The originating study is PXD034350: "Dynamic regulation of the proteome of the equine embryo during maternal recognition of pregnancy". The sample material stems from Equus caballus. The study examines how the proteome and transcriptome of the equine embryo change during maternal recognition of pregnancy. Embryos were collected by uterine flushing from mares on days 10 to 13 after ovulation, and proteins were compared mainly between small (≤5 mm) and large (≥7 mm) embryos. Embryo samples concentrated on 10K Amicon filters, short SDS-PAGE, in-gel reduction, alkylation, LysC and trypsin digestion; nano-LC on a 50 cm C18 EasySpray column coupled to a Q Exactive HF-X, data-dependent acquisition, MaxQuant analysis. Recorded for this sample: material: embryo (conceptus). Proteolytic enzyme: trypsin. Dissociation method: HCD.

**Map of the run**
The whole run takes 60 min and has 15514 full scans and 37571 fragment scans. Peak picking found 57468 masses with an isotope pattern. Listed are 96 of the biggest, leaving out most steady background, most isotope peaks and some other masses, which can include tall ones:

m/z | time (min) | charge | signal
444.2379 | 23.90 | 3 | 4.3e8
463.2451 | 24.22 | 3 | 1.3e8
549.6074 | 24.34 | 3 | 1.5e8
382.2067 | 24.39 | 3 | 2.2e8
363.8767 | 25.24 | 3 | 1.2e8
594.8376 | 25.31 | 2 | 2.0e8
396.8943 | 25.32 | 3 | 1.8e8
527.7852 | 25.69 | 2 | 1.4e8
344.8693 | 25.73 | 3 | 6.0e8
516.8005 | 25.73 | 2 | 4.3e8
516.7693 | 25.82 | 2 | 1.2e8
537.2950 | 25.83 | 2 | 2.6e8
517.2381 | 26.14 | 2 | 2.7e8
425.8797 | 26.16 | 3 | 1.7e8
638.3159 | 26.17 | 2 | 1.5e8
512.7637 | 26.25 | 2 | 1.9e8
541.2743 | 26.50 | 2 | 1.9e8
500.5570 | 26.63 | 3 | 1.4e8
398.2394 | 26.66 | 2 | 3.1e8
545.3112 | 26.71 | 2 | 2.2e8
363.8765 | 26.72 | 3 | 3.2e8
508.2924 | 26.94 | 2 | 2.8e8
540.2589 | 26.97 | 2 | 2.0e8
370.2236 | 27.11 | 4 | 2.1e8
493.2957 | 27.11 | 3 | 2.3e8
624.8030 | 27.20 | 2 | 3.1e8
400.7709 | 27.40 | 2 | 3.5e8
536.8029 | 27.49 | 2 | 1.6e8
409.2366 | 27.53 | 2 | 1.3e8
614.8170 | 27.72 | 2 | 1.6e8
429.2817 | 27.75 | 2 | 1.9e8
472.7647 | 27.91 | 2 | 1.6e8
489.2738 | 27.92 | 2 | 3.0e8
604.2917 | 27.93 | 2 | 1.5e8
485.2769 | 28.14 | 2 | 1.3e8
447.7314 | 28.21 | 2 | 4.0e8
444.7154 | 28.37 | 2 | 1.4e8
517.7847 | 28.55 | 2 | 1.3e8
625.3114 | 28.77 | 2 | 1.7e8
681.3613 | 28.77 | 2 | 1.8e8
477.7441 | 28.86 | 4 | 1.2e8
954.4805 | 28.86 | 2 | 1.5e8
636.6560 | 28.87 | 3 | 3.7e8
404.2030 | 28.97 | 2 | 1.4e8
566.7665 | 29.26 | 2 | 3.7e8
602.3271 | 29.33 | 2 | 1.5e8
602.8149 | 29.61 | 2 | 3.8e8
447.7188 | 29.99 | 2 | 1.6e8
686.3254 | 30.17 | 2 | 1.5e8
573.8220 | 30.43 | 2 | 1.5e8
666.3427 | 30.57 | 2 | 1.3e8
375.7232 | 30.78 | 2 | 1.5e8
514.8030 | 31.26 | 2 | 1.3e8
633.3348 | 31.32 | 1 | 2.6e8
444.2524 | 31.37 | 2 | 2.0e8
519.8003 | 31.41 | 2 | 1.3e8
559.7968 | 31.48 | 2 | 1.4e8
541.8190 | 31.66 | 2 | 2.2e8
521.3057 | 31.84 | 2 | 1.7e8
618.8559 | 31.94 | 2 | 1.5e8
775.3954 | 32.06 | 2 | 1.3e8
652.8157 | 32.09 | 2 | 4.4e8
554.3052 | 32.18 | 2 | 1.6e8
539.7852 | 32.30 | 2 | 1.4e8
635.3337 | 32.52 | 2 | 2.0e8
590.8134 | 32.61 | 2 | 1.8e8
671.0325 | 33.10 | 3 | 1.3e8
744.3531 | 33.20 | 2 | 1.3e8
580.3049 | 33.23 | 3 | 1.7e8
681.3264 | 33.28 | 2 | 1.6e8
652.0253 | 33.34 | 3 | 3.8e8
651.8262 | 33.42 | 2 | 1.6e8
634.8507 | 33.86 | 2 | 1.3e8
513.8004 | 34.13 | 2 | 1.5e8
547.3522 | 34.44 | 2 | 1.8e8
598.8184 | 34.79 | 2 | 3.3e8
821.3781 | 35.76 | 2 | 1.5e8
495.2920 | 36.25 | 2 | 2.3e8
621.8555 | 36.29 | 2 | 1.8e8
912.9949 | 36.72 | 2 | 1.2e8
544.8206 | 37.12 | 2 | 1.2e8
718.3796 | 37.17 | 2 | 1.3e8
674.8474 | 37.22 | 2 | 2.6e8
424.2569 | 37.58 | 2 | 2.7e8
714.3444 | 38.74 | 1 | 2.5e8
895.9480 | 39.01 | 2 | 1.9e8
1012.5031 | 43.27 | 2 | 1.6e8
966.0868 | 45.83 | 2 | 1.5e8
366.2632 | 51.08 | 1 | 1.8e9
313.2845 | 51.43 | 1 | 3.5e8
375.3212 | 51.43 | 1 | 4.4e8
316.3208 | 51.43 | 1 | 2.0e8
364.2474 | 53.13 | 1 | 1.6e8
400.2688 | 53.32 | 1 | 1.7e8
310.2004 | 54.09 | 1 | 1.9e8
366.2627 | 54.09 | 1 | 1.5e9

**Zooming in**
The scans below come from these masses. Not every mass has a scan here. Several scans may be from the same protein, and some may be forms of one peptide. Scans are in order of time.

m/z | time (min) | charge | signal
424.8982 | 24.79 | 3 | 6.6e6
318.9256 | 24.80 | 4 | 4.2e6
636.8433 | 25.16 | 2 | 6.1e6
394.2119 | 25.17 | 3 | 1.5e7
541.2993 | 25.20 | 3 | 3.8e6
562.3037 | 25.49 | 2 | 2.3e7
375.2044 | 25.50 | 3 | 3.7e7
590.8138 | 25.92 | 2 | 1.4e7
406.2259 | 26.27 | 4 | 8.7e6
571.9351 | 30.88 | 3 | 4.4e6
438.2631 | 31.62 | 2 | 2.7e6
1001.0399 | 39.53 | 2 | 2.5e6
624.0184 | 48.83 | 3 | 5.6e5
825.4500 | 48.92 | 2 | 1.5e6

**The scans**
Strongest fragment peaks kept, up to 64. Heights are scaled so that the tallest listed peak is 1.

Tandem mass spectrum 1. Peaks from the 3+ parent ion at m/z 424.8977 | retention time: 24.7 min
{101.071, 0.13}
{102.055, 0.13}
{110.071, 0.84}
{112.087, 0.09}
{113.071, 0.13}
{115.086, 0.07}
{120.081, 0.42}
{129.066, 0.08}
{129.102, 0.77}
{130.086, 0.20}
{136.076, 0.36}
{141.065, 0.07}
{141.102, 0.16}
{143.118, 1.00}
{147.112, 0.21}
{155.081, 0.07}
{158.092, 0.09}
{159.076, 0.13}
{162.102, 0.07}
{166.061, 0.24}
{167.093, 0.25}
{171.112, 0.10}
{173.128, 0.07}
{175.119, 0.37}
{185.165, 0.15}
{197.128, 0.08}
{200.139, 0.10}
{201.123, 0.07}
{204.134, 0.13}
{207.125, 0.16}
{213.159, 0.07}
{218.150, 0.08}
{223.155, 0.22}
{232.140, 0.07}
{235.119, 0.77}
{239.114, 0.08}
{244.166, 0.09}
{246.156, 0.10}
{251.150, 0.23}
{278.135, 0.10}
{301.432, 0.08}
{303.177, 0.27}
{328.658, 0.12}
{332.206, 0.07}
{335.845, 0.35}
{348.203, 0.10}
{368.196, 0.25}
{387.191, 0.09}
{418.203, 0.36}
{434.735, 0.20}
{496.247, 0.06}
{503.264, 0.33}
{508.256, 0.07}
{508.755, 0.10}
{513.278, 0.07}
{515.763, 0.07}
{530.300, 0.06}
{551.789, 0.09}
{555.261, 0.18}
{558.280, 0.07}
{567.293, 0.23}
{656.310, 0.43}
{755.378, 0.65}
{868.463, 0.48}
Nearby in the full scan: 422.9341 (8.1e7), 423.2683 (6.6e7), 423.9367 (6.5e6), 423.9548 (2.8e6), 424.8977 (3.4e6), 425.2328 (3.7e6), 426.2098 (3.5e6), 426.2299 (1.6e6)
Assignment: GIPHLVTHD[Carbamidomethyl]AR, probability 0.65
From: Small ribosomal subunit protein eS4 (RPS4, P55832), if the peptide is right
Fragment annotation:
* 110.071 = immonium H
* 112.087 = immonium R-NH3
* 143.118 = a2
* 158.092 = y1-NH3
* 171.112 = b2
* 173.128 = internal VT-CO
* 175.119 = y1
* 185.165 = internal LV-CO
* 201.123 = internal VT
* 207.125 = internal PH-CO
* 213.159 = internal LV
* 223.155 = internal HL-CO
* 235.119 = internal PH
* 239.114 = internal TH
* 246.156 = y2
* 251.150 = internal HL
* 278.135 = y4++
* 328.658 = y5++
* 335.845 = y8+++
* 348.203 = internal IPH
* 368.196 = y9+++
* 418.203 = y3
* 434.735 = y7++
* 503.264 = y8++
* 551.789 = y9++
* 555.261 = y4
* 656.310 = y5
* 755.378 = y6
* 868.463 = y7

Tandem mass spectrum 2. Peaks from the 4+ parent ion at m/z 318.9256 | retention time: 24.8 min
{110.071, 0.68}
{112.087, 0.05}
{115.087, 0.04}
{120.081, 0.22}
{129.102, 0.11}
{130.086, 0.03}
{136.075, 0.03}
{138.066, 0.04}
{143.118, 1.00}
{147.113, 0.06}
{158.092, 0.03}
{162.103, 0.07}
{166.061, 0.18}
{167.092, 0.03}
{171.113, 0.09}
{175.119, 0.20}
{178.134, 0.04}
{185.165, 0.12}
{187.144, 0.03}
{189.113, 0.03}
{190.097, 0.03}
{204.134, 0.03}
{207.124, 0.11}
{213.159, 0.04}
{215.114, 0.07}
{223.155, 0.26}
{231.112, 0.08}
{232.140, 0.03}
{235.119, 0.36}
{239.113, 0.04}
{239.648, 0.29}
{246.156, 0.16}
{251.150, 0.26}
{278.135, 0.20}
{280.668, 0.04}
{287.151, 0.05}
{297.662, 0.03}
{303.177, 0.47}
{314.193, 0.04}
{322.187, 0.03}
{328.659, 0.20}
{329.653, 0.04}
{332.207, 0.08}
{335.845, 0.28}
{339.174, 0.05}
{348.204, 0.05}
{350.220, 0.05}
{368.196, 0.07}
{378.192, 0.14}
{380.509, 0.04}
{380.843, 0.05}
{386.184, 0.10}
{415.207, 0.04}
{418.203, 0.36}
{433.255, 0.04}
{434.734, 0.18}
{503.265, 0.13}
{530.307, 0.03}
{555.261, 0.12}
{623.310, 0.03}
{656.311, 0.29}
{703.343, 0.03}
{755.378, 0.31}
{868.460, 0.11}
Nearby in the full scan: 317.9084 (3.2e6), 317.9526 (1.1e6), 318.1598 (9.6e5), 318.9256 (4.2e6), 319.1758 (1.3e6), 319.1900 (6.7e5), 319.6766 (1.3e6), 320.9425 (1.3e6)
Assignment: GIPHLVTHD[Carbamidomethyl]AR, probability 0.65
From: Small ribosomal subunit protein eS4 (RPS4, P55832), if the peptide is right
Fragment annotation:
* 110.071 = immonium H
* 112.087 = immonium R-NH3
* 143.118 = a2
* 158.092 = y1-NH3
* 171.113 = b2
* 175.119 = y1
* 185.165 = internal LV-CO
* 207.124 = internal PH-CO
* 213.159 = internal LV
* 223.155 = internal HL-CO
* 235.119 = internal PH
* 239.113 = internal TH
* 246.156 = y2
* 251.150 = internal HL
* 278.135 = y4++
* 328.659 = y5++
* 335.845 = y8+++
* 348.204 = internal IPH
* 350.220 = internal HLV
* 368.196 = y9+++
* 378.192 = y6++
* 418.203 = y3
* 434.734 = y7++
* 503.265 = y8++
* 555.261 = y4
* 656.311 = y5
* 755.378 = y6
* 868.460 = y7

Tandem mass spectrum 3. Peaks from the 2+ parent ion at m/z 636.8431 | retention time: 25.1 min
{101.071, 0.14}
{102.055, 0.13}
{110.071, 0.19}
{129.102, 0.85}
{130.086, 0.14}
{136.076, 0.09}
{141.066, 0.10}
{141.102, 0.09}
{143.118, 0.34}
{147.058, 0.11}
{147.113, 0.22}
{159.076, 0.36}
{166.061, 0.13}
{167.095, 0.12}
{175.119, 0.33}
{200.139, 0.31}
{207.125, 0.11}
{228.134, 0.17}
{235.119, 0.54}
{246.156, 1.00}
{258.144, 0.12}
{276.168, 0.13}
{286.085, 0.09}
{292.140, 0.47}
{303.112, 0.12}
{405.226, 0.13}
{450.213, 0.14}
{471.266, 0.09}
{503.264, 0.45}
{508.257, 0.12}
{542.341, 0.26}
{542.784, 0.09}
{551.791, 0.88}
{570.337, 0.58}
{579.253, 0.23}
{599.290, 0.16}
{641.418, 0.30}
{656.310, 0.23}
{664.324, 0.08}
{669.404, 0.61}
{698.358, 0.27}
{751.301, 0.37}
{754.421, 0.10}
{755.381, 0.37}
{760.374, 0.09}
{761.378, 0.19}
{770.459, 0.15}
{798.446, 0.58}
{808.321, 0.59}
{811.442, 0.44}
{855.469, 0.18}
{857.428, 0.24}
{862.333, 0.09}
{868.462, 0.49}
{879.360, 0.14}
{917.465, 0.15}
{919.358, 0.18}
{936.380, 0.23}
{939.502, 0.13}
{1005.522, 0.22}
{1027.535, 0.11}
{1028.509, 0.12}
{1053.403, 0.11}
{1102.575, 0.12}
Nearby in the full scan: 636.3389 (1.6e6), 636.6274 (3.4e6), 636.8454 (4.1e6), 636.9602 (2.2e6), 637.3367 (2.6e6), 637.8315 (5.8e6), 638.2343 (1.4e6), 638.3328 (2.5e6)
Assignment: GIPHLVTH[Carbamidomethyl]DAR, probability 0.40; or GIPHLVTHD[Carbamidomethyl]AR, probability 0.30
The fragments leave the site open.
From: Small ribosomal subunit protein eS4 (RPS4, P55832), if the peptide is right
Fragment annotation (first sequence):
* 110.071 = immonium H
* 143.118 = a2
* 175.119 = y1
* 246.156 = y2
* 405.226 = b4
* 503.264 = y8++
* 542.784 = y9-H2O++
* 551.791 = y9++
* 656.310 = y5
* 755.381 = y6
* 868.462 = y7
* 1005.522 = y8
* 1027.535 = b9
* 1102.575 = y9

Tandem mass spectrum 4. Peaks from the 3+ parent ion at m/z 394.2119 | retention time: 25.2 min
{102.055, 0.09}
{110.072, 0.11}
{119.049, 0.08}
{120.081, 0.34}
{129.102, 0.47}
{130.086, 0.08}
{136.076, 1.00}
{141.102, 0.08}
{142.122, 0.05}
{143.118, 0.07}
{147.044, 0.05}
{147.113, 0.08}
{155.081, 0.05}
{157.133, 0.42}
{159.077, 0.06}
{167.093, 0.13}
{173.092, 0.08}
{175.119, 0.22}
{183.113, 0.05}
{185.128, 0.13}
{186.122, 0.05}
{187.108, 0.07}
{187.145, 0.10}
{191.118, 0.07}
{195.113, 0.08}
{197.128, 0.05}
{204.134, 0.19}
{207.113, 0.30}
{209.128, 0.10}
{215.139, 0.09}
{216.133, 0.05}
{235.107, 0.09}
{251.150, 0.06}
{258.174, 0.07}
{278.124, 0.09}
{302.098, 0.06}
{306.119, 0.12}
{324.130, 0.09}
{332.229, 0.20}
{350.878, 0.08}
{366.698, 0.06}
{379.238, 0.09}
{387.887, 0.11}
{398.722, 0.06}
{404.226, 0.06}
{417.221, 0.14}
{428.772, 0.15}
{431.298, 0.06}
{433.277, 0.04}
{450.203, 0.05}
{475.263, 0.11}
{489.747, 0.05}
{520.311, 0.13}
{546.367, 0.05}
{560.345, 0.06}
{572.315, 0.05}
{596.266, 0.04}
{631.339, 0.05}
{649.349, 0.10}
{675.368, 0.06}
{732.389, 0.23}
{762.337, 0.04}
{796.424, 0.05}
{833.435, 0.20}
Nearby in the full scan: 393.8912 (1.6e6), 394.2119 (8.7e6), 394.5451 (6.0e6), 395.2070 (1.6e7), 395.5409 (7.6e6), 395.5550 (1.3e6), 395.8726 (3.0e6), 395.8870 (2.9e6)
Assignment: YALTGDEVK[Carbamidomethyl]K, probability 0.65; or YALTGDEVKK[Carbamidomethyl], probability 0.10
The fragments leave the site open.
From: Small ribosomal subunit protein eS4 (RPS4, P55832), if the peptide is right
Fragment annotation (first sequence):
* 102.055 = immonium E
* 129.102 = y1-H2O
* 130.086 = y1-NH3
* 136.076 = immonium Y
* 147.113 = y1
* 207.113 = a2
* 235.107 = b2
* 302.098 = internal GDE
* 332.229 = y2
* 366.698 = y6++
* 417.221 = y7++
* 431.298 = y3
* 560.345 = y4
* 675.368 = y5
* 732.389 = y6
* 833.435 = y7

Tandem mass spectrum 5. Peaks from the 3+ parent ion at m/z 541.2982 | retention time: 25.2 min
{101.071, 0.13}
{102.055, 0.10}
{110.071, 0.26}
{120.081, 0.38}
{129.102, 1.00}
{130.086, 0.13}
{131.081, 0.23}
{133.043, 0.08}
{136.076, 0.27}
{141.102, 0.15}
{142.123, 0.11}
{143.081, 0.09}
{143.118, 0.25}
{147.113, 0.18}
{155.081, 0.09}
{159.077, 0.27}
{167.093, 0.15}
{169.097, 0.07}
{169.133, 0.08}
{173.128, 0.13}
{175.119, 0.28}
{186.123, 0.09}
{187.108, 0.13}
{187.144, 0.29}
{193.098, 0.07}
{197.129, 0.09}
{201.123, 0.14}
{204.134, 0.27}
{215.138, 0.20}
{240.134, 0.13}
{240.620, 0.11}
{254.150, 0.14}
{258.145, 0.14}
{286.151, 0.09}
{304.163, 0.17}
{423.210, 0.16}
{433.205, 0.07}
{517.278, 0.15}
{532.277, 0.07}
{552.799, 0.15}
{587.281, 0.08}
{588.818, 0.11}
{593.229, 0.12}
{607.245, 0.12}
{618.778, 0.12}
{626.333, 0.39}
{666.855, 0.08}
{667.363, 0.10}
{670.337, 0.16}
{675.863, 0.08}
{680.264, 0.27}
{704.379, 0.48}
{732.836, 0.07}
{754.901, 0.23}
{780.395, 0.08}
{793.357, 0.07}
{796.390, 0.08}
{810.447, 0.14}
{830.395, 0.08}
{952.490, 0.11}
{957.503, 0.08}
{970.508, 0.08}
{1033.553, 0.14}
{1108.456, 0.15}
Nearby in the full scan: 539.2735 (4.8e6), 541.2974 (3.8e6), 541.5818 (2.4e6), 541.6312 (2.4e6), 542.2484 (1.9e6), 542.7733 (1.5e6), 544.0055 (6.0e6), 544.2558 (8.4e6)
Assignment: LTGVFAPRPSTGPH[Carbamidomethyl]K, probability 0.70
From: Small ribosomal subunit protein eS4 (RPS4, P55832), if the peptide is right
Fragment annotation:
* 110.071 = immonium H
* 120.081 = immonium F
* 129.102 = y1-H2O
* 130.086 = y1-NH3
* 147.113 = y1
* 187.144 = a2
* 197.129 = b2-H2O
* 215.138 = b2
* 240.134 = internal TGV-H2O
* 254.150 = b3-H2O
* 258.145 = internal TGV
* 304.163 = internal GVF
* 517.278 = y9++
* 552.799 = y10++
* 626.333 = y11++
* 666.855 = y12-H2O++
* 667.363 = y12-NH3++
* 675.863 = y12++
* 704.379 = y13++
* 754.901 = y14++
* 780.395 = y7
* 1033.553 = y9

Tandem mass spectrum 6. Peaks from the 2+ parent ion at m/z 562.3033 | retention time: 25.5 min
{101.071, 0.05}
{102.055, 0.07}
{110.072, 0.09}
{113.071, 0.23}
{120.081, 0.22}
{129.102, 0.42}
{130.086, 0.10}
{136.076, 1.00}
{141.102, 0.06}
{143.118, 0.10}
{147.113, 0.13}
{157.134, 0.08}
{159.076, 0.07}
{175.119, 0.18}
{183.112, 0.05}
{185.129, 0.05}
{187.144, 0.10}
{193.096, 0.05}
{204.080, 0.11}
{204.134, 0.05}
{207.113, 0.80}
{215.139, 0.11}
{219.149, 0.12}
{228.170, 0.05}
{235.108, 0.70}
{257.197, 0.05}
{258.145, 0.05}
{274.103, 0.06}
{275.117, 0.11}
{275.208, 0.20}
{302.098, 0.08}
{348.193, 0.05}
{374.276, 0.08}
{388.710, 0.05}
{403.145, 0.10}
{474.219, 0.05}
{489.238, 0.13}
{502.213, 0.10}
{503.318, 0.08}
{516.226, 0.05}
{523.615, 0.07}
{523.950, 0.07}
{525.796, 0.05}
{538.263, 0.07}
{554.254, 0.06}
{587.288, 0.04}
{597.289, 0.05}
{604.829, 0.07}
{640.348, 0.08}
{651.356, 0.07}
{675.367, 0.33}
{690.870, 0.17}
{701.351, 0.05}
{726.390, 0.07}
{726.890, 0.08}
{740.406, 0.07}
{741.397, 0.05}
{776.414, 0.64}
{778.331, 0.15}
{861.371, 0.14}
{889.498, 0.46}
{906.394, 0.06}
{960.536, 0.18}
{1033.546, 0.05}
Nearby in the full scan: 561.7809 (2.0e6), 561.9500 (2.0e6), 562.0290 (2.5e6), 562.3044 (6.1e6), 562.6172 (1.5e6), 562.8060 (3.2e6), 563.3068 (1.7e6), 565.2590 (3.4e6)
Assignment: YALTGDEVKK, probability 0.99
From: Small ribosomal subunit protein eS4 (RPS4, P55832)
Fragment annotation:
* 102.055 = immonium E
* 129.102 = y1-H2O
* 130.086 = y1-NH3
* 136.076 = immonium Y
* 147.113 = y1
* 157.134 = internal AL-CO
* 159.076 = internal TG
* 185.129 = internal AL
* 187.144 = internal LT-CO
* 207.113 = a2
* 215.139 = internal LT
* 228.170 = internal VK
* 235.108 = b2
* 257.197 = y2-H2O
* 274.103 = internal TGD
* 275.208 = y2
* 302.098 = internal GDE
* 348.193 = b3
* 374.276 = y3
* 388.710 = y7++
* 403.145 = internal TGDE
* 503.318 = y4
* 675.367 = y6
* 776.414 = y7
* 889.498 = y8
* 960.536 = y9

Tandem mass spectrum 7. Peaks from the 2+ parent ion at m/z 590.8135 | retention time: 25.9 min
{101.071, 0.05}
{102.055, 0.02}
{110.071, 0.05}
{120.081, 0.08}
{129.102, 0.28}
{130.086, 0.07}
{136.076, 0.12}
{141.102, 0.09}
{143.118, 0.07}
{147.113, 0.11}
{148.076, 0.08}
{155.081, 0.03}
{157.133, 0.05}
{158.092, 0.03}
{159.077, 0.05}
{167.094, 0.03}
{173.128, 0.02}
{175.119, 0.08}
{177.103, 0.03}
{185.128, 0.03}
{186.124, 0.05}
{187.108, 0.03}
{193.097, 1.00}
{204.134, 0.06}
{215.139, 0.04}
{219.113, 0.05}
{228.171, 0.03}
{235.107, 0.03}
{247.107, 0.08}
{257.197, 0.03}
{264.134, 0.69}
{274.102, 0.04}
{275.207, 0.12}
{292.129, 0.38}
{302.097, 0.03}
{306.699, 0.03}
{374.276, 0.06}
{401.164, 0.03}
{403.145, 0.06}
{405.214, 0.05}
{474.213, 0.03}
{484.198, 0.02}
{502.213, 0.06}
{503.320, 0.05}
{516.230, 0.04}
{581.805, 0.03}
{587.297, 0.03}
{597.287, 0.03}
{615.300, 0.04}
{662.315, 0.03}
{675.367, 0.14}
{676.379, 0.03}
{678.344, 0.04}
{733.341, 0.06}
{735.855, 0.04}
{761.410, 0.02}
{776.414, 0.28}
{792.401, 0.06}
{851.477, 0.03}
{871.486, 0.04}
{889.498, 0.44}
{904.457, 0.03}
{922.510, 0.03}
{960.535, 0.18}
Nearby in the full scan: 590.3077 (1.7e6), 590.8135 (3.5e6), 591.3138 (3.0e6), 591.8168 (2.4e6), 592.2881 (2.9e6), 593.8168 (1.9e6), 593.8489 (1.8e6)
Against scan 6, the neutral mass is about 57.02 Da heavier. The peaks in common include that scan's y1, y2, y3, y4, y6, y7, y8 and y9. Shifted by that mass: scan 6's b2 to 292.129, b3 to 405.214.
Assignment: [Carbamidomethyl]-YALTGDEVKK, probability 0.80
From: Small ribosomal subunit protein eS4 (RPS4, P55832), if the peptide is right
Fragment annotation:
* 102.055 = immonium E
* 129.102 = y1-H2O
* 130.086 = y1-NH3
* 136.076 = immonium Y
* 147.113 = y1
* 157.133 = internal AL-CO
* 159.077 = internal TG
* 185.128 = internal AL
* 193.097 = a1
* 215.139 = internal LT
* 228.171 = internal VK
* 257.197 = y2-H2O
* 264.134 = a2
* 274.102 = internal TGD
* 275.207 = y2
* 292.129 = b2
* 302.097 = internal GDE
* 374.276 = y3
* 401.164 = internal GDEV
* 403.145 = internal TGDE
* 405.214 = b3
* 503.320 = y4
* 581.805 = p-H2O++
* 675.367 = y6
* 776.414 = y7
* 871.486 = y8-H2O
* 889.498 = y8
* 960.535 = y9

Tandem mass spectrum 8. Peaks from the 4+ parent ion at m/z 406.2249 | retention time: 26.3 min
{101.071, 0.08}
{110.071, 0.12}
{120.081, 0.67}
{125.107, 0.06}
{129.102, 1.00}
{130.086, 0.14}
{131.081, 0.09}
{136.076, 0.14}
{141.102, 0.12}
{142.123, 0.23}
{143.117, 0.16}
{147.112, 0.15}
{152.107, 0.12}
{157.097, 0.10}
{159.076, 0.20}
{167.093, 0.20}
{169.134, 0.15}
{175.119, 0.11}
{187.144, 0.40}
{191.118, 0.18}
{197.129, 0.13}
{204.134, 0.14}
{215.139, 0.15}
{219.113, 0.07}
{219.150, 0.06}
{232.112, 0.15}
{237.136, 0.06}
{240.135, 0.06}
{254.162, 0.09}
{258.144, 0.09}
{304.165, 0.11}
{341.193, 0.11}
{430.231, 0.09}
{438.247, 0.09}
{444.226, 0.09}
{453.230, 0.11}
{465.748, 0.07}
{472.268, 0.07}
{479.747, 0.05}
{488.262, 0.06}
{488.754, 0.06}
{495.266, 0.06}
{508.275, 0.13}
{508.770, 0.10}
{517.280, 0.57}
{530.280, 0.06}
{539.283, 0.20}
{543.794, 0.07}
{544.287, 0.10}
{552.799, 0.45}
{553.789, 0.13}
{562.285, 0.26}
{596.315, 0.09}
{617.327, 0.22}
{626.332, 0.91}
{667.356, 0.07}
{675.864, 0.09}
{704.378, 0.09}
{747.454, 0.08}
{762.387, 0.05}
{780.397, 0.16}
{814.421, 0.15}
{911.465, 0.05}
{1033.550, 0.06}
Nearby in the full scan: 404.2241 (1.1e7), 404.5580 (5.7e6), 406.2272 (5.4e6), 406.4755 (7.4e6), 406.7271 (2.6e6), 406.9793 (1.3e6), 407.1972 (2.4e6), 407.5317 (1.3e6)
Assignment: LTGVFAPRPSTGPH[Carbamidomethyl]K, probability 0.75
From: Small ribosomal subunit protein eS4 (RPS4, P55832), if the peptide is right
Fragment annotation:
* 110.071 = immonium H
* 120.081 = immonium F
* 129.102 = y1-H2O
* 130.086 = y1-NH3
* 131.081 = internal TG-CO
* 147.112 = y1
* 157.097 = internal GV
* 159.076 = internal TG
* 187.144 = a2
* 191.118 = internal FA-CO
* 197.129 = b2-H2O
* 215.139 = b2
* 219.113 = internal FA
* 240.135 = internal TGV-H2O
* 254.162 = internal PR
* 258.144 = internal TGV
* 304.165 = internal GVF
* 341.193 = y2
* 438.247 = y3
* 472.268 = internal FAPR
* 495.266 = y4
* 508.275 = y9-H2O++
* 508.770 = y9-NH3++
* 517.280 = y9++
* 543.794 = y10-H2O++
* 544.287 = y10-NH3++
* 552.799 = y10++
* 596.315 = y5
* 617.327 = y11-H2O++
* 626.332 = y11++
* 667.356 = y12-NH3++
* 675.864 = y12++
* 704.378 = y13++
* 762.387 = y7-H2O
* 780.397 = y7
* 1033.550 = y9

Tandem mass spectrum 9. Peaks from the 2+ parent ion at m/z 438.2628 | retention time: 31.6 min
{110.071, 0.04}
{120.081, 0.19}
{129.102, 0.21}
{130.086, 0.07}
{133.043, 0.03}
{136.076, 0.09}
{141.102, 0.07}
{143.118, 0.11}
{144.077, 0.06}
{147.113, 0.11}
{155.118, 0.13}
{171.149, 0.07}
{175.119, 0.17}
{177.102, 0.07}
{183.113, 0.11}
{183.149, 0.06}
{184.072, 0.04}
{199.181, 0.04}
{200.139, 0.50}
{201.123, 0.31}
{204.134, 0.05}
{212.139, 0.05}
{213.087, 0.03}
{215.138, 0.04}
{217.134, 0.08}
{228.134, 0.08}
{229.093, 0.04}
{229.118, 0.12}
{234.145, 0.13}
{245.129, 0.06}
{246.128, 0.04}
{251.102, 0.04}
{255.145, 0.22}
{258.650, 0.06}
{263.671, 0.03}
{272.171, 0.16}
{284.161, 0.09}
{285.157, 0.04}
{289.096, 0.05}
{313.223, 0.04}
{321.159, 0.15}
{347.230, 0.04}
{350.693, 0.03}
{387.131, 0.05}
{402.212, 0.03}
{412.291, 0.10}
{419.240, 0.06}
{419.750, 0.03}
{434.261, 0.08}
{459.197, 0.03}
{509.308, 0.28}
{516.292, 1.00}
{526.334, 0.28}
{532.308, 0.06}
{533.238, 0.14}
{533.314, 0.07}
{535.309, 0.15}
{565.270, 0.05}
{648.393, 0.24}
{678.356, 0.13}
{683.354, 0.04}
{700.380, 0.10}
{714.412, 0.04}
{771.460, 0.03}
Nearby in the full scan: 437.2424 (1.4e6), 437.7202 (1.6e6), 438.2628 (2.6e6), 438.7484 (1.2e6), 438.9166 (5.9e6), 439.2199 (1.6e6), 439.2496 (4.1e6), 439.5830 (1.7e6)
Assignment: NIITSLSK, probability 0.95
From: DNA topoisomerase I (TOP1, A0A9L0SMF0)
Fragment annotation:
* 129.102 = y1-H2O
* 130.086 = y1-NH3
* 147.113 = y1
* 200.139 = a2
* 228.134 = b2
* 234.145 = y2
* 313.223 = a3
* 347.230 = y3
* 434.261 = y4
* 535.309 = y5
* 648.393 = y6

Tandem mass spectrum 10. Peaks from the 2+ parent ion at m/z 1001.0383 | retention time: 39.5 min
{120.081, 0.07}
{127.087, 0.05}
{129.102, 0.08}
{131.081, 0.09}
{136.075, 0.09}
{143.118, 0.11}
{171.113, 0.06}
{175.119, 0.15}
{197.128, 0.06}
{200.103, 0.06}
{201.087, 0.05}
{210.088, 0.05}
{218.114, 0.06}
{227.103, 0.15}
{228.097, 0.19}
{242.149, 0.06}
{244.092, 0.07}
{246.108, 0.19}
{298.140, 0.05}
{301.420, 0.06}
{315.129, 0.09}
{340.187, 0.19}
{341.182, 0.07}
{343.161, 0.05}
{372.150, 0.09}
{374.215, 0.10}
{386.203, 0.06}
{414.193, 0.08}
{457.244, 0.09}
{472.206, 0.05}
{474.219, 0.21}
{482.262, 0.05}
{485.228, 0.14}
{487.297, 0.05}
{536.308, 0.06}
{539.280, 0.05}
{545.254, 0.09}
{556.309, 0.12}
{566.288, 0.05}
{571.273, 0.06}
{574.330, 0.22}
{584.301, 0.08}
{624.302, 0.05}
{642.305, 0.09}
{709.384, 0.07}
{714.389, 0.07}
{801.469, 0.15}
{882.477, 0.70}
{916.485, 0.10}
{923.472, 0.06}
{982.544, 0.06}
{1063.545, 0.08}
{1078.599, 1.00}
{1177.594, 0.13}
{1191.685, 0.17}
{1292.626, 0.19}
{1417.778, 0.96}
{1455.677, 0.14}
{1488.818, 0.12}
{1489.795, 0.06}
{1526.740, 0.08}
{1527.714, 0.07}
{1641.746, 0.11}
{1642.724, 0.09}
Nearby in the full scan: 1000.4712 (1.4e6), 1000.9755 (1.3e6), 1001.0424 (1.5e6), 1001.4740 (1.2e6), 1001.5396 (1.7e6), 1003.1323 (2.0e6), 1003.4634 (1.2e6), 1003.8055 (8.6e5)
Assignment: GIVN[Deamidated]GAAPELPVPAGGPALGSR, probability 0.85
From: Vacuolar proton pump subunit B (ATP6V1B2, F6Y4J0)
Fragment annotation:
* 143.118 = a2
* 171.113 = b2
* 175.119 = y1
* 197.128 = internal PV
* 200.103 = internal GAA
* 227.103 = internal PE
* 242.149 = internal ALG
* 244.092 = internal N[Deamidated]GA
* 298.140 = internal APE
* 315.129 = internal N[Deamidated]GAA
* 340.187 = internal PEL
* 343.161 = internal VN[Deamidated]GA
* 536.308 = internal PELPV
* 556.309 = a7
* 566.288 = b7-H2O
* 584.301 = b7
* 714.389 = y8
* 882.477 = y10
* 1078.599 = y12
* 1191.685 = y13
* 1417.778 = y15
* 1488.818 = y16

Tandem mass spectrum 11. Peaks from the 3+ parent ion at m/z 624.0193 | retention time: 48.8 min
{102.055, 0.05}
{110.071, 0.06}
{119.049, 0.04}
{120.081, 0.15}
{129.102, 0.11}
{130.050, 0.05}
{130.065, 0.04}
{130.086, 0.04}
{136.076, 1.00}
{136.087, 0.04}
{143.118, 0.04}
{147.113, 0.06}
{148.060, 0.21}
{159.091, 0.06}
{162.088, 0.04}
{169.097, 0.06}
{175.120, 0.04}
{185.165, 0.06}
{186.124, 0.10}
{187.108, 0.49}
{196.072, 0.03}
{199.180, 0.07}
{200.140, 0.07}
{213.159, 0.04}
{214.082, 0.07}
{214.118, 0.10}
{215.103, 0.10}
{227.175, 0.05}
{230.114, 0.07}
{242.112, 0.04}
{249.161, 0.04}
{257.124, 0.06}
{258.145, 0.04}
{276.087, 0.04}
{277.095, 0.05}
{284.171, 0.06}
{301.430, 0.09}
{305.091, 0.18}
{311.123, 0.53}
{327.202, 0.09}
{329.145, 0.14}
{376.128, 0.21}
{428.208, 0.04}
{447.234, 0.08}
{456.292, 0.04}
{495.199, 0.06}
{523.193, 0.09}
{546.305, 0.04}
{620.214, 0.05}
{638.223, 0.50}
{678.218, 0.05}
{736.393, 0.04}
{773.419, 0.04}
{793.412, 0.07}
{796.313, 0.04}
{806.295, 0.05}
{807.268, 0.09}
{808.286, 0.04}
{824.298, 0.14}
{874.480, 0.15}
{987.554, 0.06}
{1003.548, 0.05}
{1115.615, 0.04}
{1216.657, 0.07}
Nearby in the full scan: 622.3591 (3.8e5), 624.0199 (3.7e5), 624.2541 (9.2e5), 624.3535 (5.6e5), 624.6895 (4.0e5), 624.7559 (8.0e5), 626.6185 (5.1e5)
Assignment: DVNVLLTQITNLVYHK, probability 0.99
From: Gastric triacylglycerol lipase (LIPA, A0A9L0TRN5)
Fragment annotation:
* 110.071 = immonium H
* 129.102 = y1-H2O
* 130.086 = y1-NH3
* 136.076 = immonium Y
* 147.113 = y1
* 187.108 = a2
* 215.103 = b2
* 284.171 = y2
* 327.202 = internal NVL
* 329.145 = b3
* 428.208 = b4
* 447.234 = y3
* 546.305 = y4
* 773.419 = y6
* 874.480 = y7
* 987.554 = y8
* 1115.615 = y9
* 1216.657 = y10

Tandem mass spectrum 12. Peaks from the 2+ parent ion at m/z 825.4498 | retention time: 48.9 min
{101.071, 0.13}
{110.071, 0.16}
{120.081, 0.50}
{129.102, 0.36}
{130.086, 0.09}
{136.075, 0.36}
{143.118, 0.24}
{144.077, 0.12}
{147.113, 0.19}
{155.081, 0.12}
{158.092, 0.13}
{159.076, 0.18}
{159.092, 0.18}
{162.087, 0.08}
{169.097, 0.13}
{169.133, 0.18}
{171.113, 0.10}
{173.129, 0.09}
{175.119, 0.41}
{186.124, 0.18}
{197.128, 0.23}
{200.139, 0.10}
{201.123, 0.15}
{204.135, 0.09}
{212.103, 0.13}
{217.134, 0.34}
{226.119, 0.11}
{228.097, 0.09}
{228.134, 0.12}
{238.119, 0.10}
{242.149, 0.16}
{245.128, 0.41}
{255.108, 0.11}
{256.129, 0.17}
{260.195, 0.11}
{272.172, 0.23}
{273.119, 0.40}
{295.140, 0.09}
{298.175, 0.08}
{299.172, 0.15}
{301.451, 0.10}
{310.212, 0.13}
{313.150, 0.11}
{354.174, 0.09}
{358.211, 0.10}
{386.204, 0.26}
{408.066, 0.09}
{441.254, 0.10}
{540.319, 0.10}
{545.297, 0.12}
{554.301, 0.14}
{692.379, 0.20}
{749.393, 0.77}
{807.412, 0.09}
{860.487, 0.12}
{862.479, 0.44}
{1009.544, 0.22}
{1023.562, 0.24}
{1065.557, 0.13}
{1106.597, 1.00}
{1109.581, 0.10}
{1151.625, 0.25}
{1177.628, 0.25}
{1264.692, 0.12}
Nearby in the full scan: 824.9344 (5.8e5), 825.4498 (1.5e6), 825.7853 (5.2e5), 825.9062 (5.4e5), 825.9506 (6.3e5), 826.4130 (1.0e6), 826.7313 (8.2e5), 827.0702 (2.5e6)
Assignment: [Carbamidomethyl]-SQLLQYVYNLVPR, probability 0.70
From: DNA replication licensing factor MCM4 (MCM4, F7DJ41), if the peptide is right
Fragment annotation:
* 101.071 = immonium Q
* 136.075 = immonium Y
* 158.092 = y1-NH3
* 175.119 = y1
* 245.128 = a2
* 255.108 = b2-H2O
* 272.172 = y2
* 273.119 = b2
* 310.212 = internal LVP
* 358.211 = a3
* 386.204 = b3
* 1023.562 = y8
* 1151.625 = y9
* 1264.692 = y10

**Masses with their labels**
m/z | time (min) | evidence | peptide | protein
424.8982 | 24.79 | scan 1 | GIPHLVTHD[Carbamidomethyl]AR (uncertain) | RPS4, if the peptide is right
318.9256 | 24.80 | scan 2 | GIPHLVTHD[Carbamidomethyl]AR (uncertain) | RPS4, if the peptide is right
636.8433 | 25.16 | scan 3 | GIPHLVTH[Carbamidomethyl]DAR (only a guess) | RPS4, if the peptide is right
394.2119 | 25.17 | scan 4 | YALTGDEVK[Carbamidomethyl]K (uncertain) | RPS4, if the peptide is right
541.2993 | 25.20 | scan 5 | LTGVFAPRPSTGPH[Carbamidomethyl]K (uncertain) | RPS4, if the peptide is right
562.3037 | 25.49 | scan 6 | YALTGDEVKK | RPS4
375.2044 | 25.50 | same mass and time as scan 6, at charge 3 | YALTGDEVKK | RPS4
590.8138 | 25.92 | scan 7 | [Carbamidomethyl]-YALTGDEVKK (uncertain) | RPS4, if the peptide is right
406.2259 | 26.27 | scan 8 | LTGVFAPRPSTGPH[Carbamidomethyl]K (uncertain) | RPS4, if the peptide is right
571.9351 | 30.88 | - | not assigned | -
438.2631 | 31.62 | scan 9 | NIITSLSK | TOP1
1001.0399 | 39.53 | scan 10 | GIVN[Deamidated]GAAPELPVPAGGPALGSR | ATP6V1B2
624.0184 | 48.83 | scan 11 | DVNVLLTQITNLVYHK | LIPA
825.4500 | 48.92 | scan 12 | [Carbamidomethyl]-SQLLQYVYNLVPR (uncertain) | MCM4, if the peptide is right